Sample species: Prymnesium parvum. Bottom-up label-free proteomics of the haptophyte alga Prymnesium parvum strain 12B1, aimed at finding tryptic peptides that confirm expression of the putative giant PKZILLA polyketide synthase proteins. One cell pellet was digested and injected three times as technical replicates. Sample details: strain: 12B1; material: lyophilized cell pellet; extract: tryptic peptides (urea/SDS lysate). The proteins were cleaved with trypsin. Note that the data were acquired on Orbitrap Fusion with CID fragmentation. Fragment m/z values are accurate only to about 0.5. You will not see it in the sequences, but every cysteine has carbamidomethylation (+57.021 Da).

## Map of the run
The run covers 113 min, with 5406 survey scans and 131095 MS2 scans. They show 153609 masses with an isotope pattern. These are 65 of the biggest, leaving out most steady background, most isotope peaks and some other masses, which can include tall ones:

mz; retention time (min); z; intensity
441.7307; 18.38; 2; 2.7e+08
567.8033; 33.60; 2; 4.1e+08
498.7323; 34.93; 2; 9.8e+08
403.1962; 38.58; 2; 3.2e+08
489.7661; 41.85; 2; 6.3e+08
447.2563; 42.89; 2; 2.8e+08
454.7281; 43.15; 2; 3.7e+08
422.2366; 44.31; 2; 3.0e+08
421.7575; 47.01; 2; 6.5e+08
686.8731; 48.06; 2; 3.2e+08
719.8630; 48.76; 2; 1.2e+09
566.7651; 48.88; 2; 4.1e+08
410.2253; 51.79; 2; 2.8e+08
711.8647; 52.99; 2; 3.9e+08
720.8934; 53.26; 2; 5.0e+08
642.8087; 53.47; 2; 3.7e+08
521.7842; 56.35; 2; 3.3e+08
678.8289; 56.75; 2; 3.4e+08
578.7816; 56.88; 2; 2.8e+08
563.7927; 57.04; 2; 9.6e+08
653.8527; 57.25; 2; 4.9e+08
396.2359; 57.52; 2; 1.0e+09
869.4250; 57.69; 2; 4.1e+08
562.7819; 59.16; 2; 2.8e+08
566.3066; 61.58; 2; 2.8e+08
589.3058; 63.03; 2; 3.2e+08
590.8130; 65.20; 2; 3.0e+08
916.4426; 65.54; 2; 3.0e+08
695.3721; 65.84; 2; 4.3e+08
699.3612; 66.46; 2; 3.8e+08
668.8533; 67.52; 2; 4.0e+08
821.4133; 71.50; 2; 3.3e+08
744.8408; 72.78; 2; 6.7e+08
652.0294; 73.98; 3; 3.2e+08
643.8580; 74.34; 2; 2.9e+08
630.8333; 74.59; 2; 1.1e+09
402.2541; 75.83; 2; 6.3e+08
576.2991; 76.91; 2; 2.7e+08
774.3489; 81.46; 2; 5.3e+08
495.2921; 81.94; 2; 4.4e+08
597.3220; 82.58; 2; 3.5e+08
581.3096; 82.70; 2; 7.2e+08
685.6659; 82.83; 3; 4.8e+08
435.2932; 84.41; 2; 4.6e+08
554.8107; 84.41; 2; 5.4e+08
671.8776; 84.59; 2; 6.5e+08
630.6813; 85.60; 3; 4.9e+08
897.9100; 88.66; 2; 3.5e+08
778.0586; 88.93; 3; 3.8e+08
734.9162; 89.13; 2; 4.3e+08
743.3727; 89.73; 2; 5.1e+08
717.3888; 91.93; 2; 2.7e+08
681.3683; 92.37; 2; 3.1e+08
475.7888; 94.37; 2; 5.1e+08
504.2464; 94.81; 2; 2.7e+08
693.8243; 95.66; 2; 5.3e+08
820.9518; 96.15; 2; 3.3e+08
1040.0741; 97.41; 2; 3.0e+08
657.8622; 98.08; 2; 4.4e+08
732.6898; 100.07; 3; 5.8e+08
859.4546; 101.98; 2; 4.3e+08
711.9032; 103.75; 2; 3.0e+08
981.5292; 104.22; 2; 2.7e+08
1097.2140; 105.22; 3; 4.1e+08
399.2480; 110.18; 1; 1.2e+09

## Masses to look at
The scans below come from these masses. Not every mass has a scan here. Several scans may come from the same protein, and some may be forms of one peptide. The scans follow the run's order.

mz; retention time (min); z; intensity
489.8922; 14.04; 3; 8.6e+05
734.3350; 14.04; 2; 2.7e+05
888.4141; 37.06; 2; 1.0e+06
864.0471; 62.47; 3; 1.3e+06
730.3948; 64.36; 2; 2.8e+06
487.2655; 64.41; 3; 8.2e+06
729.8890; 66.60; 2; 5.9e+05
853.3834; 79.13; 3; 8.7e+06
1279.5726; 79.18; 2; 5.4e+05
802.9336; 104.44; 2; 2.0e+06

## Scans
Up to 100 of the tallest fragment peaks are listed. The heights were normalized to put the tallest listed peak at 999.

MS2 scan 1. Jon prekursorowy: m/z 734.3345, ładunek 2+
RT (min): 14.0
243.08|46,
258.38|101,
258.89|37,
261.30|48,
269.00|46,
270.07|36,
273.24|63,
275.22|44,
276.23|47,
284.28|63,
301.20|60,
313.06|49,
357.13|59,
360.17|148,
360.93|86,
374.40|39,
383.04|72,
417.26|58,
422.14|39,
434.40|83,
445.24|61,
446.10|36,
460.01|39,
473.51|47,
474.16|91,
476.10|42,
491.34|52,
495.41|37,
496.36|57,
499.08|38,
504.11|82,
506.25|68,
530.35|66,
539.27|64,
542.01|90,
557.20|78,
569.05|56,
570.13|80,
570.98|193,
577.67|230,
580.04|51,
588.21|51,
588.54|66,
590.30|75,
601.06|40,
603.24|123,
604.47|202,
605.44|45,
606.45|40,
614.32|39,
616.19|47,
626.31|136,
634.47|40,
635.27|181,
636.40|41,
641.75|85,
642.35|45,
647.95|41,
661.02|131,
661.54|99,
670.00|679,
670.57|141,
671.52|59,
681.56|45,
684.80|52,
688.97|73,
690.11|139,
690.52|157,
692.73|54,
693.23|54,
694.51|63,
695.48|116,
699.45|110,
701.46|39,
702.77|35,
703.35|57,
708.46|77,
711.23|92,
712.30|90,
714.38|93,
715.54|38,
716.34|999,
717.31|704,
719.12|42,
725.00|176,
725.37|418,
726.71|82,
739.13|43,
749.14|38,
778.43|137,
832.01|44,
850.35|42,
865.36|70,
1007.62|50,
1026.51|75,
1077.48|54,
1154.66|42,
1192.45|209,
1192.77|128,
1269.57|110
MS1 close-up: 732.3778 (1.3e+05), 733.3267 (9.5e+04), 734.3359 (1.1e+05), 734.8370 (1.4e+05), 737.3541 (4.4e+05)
Top hit: VVDAGAQHSPDDEK
Match confidence: very strong
Competing matches: none
Annotation:
  276.23 y2 +EK
  506.25 y4 +DD
  603.24 y5 +P
  690.52 y6 +S
  1026.51 y9 +AQH
  1154.66 y11 +AG
  577.67 y11^2+
  1269.57 y12 +D
  635.27 y12^2+
  778.43 b8
  865.36 b9 +S
  1077.48 b11 +PD
  1192.45 b12 +D
  661.54 b13^2+ +E
  495.41 b6-18
  725.37 prec-18^2+

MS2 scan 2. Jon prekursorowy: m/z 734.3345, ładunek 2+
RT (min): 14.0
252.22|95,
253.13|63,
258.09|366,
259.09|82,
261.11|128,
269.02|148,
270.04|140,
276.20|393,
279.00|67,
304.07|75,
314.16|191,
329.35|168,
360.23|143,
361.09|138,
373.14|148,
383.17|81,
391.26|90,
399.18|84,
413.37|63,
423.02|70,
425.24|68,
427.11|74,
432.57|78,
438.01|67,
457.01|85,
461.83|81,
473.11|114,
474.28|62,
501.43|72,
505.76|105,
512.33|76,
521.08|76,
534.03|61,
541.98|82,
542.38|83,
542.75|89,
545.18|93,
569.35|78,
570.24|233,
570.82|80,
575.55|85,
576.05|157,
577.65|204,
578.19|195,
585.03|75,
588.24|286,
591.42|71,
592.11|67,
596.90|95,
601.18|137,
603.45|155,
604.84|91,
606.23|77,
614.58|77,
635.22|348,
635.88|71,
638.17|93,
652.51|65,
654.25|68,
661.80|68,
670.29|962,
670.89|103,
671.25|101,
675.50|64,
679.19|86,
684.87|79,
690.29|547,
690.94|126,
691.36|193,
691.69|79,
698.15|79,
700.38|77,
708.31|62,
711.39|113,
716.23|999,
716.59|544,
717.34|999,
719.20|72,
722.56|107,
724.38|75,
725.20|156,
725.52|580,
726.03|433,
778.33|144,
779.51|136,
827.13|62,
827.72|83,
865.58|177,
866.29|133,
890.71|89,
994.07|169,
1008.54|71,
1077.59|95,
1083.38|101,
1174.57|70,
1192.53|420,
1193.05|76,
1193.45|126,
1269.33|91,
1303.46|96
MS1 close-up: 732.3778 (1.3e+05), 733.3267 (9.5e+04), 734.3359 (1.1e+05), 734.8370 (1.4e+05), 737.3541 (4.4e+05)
The same precursor as scan 1 and at about the same time. Recurring here: that scan's b8, b9, b11, b12, y2, y6 and y12^2+.
Top hit: VVDAGAQHSPDDEK
Match confidence: very strong
Competing matches: none
Annotation:
  276.20 y2 +EK
  391.26 y3 +D
  690.29 y6 +SPD
  1083.38 y10
  542.38 y10^2+
  635.22 y12^2+ +DA
  684.87 y13^2+ +V
  314.16 b3 +VVD
  778.33 b8
  865.58 b9 +S
  1077.59 b11 +PD
  1192.53 b12 +D
  596.90 b12^2+
  1008.54 y9-18
  1174.57 b12-18
  725.52 prec-18^2+

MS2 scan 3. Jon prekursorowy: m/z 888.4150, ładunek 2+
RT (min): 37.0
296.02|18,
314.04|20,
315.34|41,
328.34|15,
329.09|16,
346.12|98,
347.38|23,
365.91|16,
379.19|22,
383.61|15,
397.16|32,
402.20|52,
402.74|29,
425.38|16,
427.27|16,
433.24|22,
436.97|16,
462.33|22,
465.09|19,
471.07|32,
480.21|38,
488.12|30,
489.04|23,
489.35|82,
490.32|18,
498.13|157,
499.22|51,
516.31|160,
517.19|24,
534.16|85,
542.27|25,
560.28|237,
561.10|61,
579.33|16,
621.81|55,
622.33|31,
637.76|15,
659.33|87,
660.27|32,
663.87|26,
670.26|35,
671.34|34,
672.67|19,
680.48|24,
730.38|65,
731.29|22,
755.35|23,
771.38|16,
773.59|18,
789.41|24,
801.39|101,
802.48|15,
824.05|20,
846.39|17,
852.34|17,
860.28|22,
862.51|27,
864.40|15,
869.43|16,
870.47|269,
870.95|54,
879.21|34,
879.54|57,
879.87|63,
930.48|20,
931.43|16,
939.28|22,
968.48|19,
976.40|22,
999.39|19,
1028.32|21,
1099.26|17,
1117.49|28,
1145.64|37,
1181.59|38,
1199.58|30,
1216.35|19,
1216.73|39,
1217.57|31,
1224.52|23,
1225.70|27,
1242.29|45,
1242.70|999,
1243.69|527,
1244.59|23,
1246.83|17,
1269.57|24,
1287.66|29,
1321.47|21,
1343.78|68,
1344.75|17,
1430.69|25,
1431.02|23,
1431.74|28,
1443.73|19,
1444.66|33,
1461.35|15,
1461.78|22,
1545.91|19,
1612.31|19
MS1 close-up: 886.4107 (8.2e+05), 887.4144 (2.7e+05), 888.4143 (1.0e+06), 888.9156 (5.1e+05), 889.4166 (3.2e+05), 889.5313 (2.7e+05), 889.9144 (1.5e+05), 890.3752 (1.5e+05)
Top hit: TEDSTPTNEAAVASSPAK
Match confidence: very strong
Competing matches: none
Annotation:
  402.20 y4
  489.35 y5 +S
  560.28 y6 +A
  659.33 y7 +V
  730.38 y8 +A
  801.39 y9 +A
  1145.64 y12 +TNE
  1242.70 y13 +P
  621.81 y13^2+
  1343.78 y14 +T
  1430.69 y15 +S
  346.12 b3 +TED
  433.24 b4 +S
  534.16 b5 +T
  1117.49 b11
  1287.66 b13 +VA
  542.27 y6-18
  1224.52 y13-18
  516.31 b5-18
  1028.32 b10-18
  1269.57 b13-18
  1444.66 b15-17
  879.54 prec-18^2+
  490.32 y5 13C
  561.10 y6 13C
  660.27 y7 13C
  731.29 y8 13C
  802.48 y9 13C
  1243.69 y13 13C
  1344.75 y14 13C

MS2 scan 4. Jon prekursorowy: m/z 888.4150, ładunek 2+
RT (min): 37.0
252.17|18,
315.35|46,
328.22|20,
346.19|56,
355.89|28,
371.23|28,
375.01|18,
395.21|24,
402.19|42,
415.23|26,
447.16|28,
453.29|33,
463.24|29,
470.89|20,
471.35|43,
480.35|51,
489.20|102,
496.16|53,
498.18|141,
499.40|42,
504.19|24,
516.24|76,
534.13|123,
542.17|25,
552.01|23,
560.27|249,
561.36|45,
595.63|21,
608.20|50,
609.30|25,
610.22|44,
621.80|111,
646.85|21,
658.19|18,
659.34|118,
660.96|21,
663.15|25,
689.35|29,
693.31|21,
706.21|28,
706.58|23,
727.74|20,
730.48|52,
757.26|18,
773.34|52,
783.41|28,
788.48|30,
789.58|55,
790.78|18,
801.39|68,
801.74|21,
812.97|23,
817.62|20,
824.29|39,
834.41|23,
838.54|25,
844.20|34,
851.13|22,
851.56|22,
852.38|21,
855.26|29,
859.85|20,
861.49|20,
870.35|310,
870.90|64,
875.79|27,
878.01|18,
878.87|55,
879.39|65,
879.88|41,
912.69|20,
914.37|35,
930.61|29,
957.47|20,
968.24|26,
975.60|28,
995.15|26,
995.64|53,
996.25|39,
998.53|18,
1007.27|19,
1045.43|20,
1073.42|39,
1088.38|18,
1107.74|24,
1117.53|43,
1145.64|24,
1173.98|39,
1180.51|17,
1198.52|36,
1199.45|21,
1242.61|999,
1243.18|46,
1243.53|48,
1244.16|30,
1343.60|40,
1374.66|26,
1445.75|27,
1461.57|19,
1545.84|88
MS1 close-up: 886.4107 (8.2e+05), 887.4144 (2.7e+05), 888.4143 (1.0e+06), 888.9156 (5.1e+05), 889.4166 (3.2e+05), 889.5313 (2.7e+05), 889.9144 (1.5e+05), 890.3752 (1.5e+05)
The same precursor as scan 3 and at about the same time. Shared peaks include scan 3's y6, y7, y8, y9, y12, y13, y13^2+ and y14.
Top hit: TEDSTPTNEAAVASSPAK
Match confidence: very strong
Competing matches: none
Annotation:
  402.19 y4
  489.20 y5 +S
  560.27 y6 +A
  659.34 y7 +V
  730.48 y8 +A
  801.39 y9 +A
  1145.64 y12 +TNE
  1242.61 y13 +P
  621.80 y13^2+
  1343.60 y14 +T
  1545.84 y16 +DS
  773.34 y16^2+
  346.19 b3 +TED
  534.13 b5 +ST
  1117.53 b11
  1374.66 b14 +VAS
  1461.57 b15 +S
  783.41 y9-18
  516.24 b5-18
  1198.52 b12-18
  879.39 prec-18^2+
  561.36 y6 13C

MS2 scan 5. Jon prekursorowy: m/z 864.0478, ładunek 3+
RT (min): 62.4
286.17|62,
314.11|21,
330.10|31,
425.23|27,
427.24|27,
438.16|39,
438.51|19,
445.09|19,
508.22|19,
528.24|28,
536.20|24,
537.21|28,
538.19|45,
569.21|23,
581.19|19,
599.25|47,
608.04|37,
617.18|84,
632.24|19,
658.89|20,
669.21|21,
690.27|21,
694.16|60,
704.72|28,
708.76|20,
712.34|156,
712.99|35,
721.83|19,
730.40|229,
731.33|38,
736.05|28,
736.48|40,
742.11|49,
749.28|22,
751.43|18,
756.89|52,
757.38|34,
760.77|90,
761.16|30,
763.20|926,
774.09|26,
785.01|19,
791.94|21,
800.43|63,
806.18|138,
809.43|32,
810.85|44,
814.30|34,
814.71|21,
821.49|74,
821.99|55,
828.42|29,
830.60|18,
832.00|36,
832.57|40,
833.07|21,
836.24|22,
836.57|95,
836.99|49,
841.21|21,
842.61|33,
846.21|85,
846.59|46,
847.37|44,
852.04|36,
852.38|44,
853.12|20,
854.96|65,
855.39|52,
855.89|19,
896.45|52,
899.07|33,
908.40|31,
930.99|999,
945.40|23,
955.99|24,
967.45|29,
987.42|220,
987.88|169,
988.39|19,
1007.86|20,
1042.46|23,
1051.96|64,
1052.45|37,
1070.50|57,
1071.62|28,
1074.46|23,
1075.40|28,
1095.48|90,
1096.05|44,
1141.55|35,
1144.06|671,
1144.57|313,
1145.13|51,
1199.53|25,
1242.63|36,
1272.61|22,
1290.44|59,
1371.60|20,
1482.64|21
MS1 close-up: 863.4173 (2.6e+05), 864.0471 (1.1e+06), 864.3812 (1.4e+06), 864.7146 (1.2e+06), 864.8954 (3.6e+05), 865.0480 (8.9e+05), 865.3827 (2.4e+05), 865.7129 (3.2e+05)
Top hit: SSEPSELPSGVIVHNDDM[+15.9949]ATGM[+15.9949]ER
Match confidence: strong
Competing matches: none
Annotation:
  508.22 y4
  760.77 y13^2+
  930.99 y17^2+
  987.42 y18^2+ +L
  1051.96 y19^2+ +E
  1095.48 y20^2+ +S
  763.20 y21^3+ +P
  806.18 y22^3+ +E
  617.18 b6
  730.40 b7 +L
  955.99 b18^2+
  599.25 b6-18
  712.34 b7-18
  1144.06 y21^2+ or b22^2+
  731.33 b7 13C

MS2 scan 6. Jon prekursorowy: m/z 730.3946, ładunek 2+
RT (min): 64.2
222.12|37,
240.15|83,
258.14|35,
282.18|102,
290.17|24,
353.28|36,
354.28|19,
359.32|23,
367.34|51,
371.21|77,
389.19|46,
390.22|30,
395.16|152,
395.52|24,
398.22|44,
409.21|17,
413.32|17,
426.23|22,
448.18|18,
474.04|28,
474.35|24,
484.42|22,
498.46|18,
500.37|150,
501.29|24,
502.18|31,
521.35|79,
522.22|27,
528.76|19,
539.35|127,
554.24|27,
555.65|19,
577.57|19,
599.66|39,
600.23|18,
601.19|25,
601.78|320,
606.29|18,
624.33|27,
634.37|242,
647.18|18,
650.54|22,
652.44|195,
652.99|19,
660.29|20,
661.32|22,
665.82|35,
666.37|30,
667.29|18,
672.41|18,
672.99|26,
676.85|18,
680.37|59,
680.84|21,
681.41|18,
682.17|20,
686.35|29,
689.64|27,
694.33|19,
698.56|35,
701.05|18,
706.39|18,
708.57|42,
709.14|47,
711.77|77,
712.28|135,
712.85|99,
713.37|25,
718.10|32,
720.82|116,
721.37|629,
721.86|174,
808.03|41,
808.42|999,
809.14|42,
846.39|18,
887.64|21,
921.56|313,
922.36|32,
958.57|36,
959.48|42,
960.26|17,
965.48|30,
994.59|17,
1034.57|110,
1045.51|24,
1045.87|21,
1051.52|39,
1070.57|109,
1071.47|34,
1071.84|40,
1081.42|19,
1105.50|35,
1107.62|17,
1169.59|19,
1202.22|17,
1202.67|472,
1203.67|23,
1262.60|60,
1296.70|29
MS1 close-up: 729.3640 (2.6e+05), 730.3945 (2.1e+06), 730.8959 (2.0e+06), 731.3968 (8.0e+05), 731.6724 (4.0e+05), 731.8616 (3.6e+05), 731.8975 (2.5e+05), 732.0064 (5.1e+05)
Top hit: EKPAIIPSFNTSR
Match confidence: very strong
Competing matches: none
Annotation:
  624.33 y5
  808.42 y7 +PS
  921.56 y8 +I
  1034.57 y9 +I
  1202.67 y11 +PA
  601.78 y11^2+
  258.14 b2 +EK
  426.23 b4 +PA
  539.35 b5 +I
  652.44 b6 +I
  240.15 b2-18
  521.35 b5-18
  634.37 b6-18
  965.48 b9-18
  398.22 a4
  721.37 prec-18^2+
  922.36 y8 13C
  1203.67 y11 13C

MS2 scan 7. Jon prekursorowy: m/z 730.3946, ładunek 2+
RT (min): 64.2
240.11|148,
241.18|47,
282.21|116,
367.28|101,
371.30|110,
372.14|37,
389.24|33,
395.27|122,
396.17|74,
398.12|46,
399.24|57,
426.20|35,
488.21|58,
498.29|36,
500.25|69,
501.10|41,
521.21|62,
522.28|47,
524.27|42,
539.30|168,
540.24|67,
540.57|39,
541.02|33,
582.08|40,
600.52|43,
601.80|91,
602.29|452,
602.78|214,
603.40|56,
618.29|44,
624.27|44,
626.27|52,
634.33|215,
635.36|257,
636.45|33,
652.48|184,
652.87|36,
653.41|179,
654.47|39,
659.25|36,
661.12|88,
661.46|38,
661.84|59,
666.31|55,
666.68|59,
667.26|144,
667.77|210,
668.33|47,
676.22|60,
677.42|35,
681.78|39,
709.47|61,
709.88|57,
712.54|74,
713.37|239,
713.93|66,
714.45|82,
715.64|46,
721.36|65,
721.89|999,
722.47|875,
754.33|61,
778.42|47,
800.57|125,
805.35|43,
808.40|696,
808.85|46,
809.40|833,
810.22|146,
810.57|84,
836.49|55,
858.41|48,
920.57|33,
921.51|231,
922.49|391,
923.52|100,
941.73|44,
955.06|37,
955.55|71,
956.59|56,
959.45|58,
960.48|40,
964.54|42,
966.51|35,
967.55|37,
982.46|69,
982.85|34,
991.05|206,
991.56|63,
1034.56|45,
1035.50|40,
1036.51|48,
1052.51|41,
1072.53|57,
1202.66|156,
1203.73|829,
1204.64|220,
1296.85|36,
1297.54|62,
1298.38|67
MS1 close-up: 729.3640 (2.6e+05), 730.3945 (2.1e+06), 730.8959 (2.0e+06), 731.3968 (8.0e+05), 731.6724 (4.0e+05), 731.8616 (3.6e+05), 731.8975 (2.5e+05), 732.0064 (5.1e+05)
Same precursor as scan 6 and at about the same time. The peaks in common include scan 6's b4, b5, b6, y5, y7, y8, y9 and y11.
Top hit: EKPAIIPSFNTSR
Match confidence: very strong
Competing matches: none
Annotation:
  624.27 y5
  808.40 y7 +PS
  921.51 y8 +I
  1034.56 y9 +I
  1202.66 y11 +PA
  602.29 y11^2+
  426.20 b4
  539.30 b5 +I
  652.48 b6 +I
  836.49 b8 +PS
  240.11 b2-18
  635.36 b6-17
  966.51 b9-17
  955.55 a9
  634.33 b6-18 or b12-18^2+
  721.89 prec-18^2+
  540.24 b5 13C
  636.45 b6-17 13C

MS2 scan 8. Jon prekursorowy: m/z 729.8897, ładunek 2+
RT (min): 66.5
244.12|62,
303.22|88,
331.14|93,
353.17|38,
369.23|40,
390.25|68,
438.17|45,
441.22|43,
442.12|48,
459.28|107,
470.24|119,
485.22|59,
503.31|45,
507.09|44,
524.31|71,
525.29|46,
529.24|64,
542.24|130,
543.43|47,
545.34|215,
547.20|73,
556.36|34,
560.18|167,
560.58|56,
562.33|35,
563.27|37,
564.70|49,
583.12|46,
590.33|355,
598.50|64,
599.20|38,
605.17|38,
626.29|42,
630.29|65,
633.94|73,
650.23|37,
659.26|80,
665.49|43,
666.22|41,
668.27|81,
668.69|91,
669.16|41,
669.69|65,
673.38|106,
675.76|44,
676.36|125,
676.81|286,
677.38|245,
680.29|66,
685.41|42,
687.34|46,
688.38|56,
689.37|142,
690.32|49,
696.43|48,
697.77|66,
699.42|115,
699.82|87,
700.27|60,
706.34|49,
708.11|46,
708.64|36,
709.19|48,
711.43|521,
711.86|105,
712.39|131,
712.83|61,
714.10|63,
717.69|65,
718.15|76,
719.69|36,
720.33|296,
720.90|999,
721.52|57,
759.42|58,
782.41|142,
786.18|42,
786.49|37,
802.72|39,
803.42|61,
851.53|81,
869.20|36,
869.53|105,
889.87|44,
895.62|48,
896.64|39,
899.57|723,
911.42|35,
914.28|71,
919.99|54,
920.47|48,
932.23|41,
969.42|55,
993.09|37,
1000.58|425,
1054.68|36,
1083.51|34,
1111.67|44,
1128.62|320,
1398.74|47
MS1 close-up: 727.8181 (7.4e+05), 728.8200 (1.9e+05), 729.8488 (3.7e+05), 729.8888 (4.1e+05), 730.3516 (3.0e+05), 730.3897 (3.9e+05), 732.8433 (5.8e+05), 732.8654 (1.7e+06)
Top hit: SSGVQTPIVSLNEK
Match confidence: very strong
Competing matches: none
Annotation:
  390.25 y3 +NEK
  503.31 y4 +L
  590.33 y5 +S
  689.37 y6 +V
  899.57 y8 +PI
  1000.58 y9 +T
  1128.62 y10 +Q
  331.14 b4
  459.28 b5 +Q
  560.18 b6 +T
  869.53 b9 +PIV
  1111.67 y10-17
  677.38 y13-18^2+
  441.22 b5-18
  442.12 b5-17
  542.24 b6-18
  851.53 b9-18
  303.22 a4
  720.90 prec-18^2+
  543.43 b6-18 13C
  690.32 y6 13C

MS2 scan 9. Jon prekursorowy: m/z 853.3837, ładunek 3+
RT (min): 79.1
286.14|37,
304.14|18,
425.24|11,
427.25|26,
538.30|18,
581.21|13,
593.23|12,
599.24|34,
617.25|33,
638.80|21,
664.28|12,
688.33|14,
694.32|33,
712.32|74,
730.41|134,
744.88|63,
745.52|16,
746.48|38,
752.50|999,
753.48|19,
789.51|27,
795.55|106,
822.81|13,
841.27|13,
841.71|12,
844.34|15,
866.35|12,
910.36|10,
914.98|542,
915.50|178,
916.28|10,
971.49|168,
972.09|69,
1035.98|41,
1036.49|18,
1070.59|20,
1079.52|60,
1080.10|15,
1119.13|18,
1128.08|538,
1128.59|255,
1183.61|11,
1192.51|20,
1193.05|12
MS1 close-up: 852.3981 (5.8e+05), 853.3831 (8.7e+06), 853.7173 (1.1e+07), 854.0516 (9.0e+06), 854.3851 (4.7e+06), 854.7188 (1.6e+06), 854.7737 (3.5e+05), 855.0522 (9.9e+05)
Against scan 5, this peptide measures about 31.99 Da lighter. Shared peaks include scan 5's b6 and b7. Shifted by that mass, divided by the ion's charge: scan 5's y13^2+ to 744.88, y17^2+ to 914.98, y19^2+ to 1035.98, y20^2+ to 1079.52, y21^3+ to 752.50.
Top hit: SSEPSELPSGVIVHNDDMATGMER
Match confidence: very strong
Competing matches: none
Annotation:
  638.80 y11^2+
  744.88 y13^2+ +IV
  914.98 y17^2+
  1035.98 y19^2+ +EL
  1079.52 y20^2+ +S
  752.50 y21^3+ +P
  617.25 b6
  730.41 b7 +L
  1183.61 b12
  599.24 b6-18
  712.32 b7-18
  795.55 y7 or y22^3+
  971.49 b10 or y18^2+
  1128.08 y21^2+ or b22^2+

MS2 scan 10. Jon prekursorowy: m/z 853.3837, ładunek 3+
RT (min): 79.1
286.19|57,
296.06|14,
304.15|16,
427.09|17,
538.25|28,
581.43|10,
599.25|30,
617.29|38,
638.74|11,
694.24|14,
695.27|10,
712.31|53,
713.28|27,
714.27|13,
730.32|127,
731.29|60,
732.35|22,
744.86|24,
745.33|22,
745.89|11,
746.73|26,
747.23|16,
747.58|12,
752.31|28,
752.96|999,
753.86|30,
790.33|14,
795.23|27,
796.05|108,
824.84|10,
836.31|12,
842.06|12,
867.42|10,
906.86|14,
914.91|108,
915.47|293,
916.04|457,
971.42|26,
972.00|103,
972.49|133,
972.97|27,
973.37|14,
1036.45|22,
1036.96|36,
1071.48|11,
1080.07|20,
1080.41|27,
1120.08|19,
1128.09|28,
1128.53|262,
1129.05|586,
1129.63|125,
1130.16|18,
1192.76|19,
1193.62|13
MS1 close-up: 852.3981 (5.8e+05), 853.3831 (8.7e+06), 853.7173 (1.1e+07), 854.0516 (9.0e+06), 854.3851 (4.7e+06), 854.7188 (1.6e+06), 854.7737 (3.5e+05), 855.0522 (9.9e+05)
The same precursor as scan 9 and at about the same time. The peaks in common include scan 9's b6, b7, y13^2+ and y17^2+.
Top hit: SSEPSELPSGVIVHNDDMATGMER
Match confidence: strong
Competing matches: none
Annotation:
  795.23 y7
  744.86 y13^2+
  914.91 y17^2+
  617.29 b6
  730.32 b7 +L
  599.25 b6-18
  712.31 b7-18
  713.28 b7-18 13C
  731.29 b7 13C

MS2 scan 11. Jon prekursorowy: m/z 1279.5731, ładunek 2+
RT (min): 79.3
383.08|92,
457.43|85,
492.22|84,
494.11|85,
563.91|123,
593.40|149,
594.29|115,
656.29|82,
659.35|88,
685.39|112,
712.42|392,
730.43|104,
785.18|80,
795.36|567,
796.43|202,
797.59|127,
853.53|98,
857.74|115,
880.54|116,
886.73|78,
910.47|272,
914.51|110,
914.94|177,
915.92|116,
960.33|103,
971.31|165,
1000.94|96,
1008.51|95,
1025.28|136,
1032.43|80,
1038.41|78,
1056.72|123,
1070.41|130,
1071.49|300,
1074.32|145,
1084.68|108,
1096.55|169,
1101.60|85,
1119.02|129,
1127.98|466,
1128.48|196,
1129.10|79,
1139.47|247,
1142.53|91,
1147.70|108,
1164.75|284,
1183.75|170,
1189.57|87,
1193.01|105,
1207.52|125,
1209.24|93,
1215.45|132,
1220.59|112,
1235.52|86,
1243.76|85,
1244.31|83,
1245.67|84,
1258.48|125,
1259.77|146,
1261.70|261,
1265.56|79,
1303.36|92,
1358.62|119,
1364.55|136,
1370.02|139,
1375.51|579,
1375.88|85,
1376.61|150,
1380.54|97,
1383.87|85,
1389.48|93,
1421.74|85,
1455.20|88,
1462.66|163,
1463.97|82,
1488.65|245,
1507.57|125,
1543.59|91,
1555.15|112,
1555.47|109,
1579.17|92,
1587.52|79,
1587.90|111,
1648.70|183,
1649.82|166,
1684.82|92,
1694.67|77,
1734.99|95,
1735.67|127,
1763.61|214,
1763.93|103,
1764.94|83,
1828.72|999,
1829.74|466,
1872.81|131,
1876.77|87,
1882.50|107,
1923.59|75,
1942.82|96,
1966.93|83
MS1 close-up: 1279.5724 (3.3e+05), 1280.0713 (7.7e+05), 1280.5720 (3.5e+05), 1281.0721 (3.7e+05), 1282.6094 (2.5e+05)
Same neutral mass as scan 10, at another charge and at about the same time. Recurring here: that scan's b7, y7 and y17^2+.
Top hit: SSEPSELPSGVIVHNDDMATGMER
Match confidence: very strong
Competing matches: none
Annotation:
  492.22 y4
  593.40 y5 +T
  795.36 y7 +MA
  910.47 y8 +D
  1025.28 y9 +D
  1139.47 y10 +N
  1375.51 y12 +VH
  1488.65 y13 +I
  1587.90 y14 +V
  1828.72 y17 +PSG
  914.94 y17^2+
  730.43 b7
  914.51 b9 +PS
  971.31 b10 +G
  1070.41 b11 +V
  1648.70 b16
  1763.61 b17 +D
  1258.48 y11-18
  383.08 b4-18
  712.42 b7-18
  1265.56 b13-17
  1876.77 b18-18
  1127.98 y21^2+ or b22^2+
  796.43 y7 13C
  1649.82 b16 13C
  1829.74 y17 13C

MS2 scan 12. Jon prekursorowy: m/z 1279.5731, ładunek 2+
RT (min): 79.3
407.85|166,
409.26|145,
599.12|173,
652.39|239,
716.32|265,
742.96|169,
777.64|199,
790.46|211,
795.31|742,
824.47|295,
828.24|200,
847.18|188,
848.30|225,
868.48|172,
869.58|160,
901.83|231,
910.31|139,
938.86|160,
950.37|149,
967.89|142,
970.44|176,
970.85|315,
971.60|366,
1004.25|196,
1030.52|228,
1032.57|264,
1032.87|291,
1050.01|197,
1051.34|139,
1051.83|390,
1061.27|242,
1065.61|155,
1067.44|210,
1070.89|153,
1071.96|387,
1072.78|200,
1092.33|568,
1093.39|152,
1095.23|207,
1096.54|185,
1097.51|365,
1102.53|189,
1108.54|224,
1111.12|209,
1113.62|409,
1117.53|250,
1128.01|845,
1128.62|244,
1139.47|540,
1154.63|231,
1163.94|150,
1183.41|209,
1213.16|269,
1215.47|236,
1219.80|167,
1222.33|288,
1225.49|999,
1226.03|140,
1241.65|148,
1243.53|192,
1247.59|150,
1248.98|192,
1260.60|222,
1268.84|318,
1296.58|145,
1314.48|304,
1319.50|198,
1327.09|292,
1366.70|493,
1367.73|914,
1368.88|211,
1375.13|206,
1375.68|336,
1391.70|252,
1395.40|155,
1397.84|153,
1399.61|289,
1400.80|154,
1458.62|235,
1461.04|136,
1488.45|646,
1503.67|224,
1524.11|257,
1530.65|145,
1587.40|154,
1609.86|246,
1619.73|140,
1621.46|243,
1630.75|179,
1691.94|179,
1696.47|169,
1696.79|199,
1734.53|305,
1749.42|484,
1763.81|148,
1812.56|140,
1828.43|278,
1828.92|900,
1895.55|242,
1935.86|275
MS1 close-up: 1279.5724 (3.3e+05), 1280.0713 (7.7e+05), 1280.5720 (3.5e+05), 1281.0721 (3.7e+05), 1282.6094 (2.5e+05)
The same precursor as scan 11 and at about the same time. Recurring here: that scan's b17, y7, y8, y10, y12, y13 and y17.
Top hit: SSEPSELPSGVIVHNDDMATGMER
Match confidence: strong
Competing matches: none
Annotation:
  795.31 y7
  910.31 y8 +D
  1139.47 y10 +ND
  1375.68 y12 +VH
  1488.45 y13 +I
  1828.92 y17
  1763.81 b17
  1630.75 b16-18
  971.60 b10 or y18^2+
  1128.01 y21^2+ or b22^2+

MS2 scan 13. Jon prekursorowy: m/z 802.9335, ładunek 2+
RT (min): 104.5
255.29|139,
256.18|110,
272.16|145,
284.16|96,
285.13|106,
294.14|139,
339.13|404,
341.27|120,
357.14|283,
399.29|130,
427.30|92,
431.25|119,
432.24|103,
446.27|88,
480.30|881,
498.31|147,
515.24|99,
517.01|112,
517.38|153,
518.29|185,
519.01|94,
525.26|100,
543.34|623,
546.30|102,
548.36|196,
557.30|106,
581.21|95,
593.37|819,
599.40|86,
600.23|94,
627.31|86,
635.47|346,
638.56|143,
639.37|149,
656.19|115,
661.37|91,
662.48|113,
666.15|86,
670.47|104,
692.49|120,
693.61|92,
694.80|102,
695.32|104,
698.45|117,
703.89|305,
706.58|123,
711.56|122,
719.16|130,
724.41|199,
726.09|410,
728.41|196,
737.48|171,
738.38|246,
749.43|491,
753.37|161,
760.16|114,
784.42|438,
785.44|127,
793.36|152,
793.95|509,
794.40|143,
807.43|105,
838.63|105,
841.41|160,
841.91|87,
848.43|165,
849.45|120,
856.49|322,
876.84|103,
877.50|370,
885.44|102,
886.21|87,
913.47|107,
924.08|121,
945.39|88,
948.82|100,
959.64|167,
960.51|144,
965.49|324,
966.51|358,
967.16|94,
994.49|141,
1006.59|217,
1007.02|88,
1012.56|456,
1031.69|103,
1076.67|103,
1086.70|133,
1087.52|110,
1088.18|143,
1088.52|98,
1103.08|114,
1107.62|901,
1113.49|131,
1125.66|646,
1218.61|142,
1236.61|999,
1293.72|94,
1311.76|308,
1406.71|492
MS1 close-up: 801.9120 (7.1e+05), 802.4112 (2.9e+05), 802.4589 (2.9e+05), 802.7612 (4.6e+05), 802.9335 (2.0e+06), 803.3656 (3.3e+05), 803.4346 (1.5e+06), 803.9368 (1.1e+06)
Top hit: VVGLETEQGVIWFK
Match confidence: very strong
Competing matches: none
Annotation:
  294.14 y2 +FK
  480.30 y3 +W
  593.37 y4 +I
  692.49 y5 +V
  749.43 y6 +G
  877.50 y7 +Q
  1006.59 y8 +E
  1107.62 y9 +T
  1236.61 y10 +E
  1406.71 y12 +GL
  703.89 y12^2+
  256.18 b3 +VVG
  498.31 b5 +LE
  599.40 b6 +T
  728.41 b7 +E
  856.49 b8 +Q
  913.47 b9 +G
  1012.56 b10 +V
  1125.66 b11 +I
  1311.76 b12 +W
  1218.61 y10-18
  994.49 b10-18
  1293.72 b12-18
  341.27 a4
  793.95 prec-18^2+

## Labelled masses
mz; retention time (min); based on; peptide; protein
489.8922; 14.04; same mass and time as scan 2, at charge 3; VVDAGAQHSPDDEK; Regulator of microtubule dynamics protein 1 (A0AB34K4I3)
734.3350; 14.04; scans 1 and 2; VVDAGAQHSPDDEK; Regulator of microtubule dynamics protein 1 (A0AB34K4I3)
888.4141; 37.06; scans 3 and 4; TEDSTPTNEAAVASSPAK; Regulator of microtubule dynamics protein 1 (A0AB34K4I3)
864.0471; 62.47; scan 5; SSEPSELPSGVIVHNDDM[+15.9949]ATGM[+15.9949]ER; Uncharacterized protein (A0AB34JRV2)
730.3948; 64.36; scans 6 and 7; EKPAIIPSFNTSR; Uncharacterized protein (A0AB34JRV2)
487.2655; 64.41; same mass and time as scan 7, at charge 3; EKPAIIPSFNTSR; Uncharacterized protein (A0AB34JRV2)
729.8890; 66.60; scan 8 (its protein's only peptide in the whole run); SSGVQTPIVSLNEK; 2-oxoisovalerate dehydrogenase subunit alpha (A0AB34JGZ3) (rests on one peptide)
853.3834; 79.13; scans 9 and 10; SSEPSELPSGVIVHNDDMATGMER; Uncharacterized protein (A0AB34JRV2)
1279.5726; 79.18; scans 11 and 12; SSEPSELPSGVIVHNDDMATGMER; Uncharacterized protein (A0AB34JRV2)
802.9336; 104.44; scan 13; VVGLETEQGVIWFK; Uncharacterized protein (A0AB34JRV2)

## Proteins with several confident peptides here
- Scans 1, 2, 3 and 4: 2 peptides of Regulator of microtubule dynamics protein 1 (AB1Y20_009021, A0AB34K4I3). These scans cover residues 165-182 and 388-401 of its 416 residues.
- Scans 5, 6, 7, 9, 10, 11, 12 and 13: 3 peptides of Uncharacterized protein (AB1Y20_018303, A0AB34JRV2). These scans cover residues 29-52 and 76-102 of its 123 residues.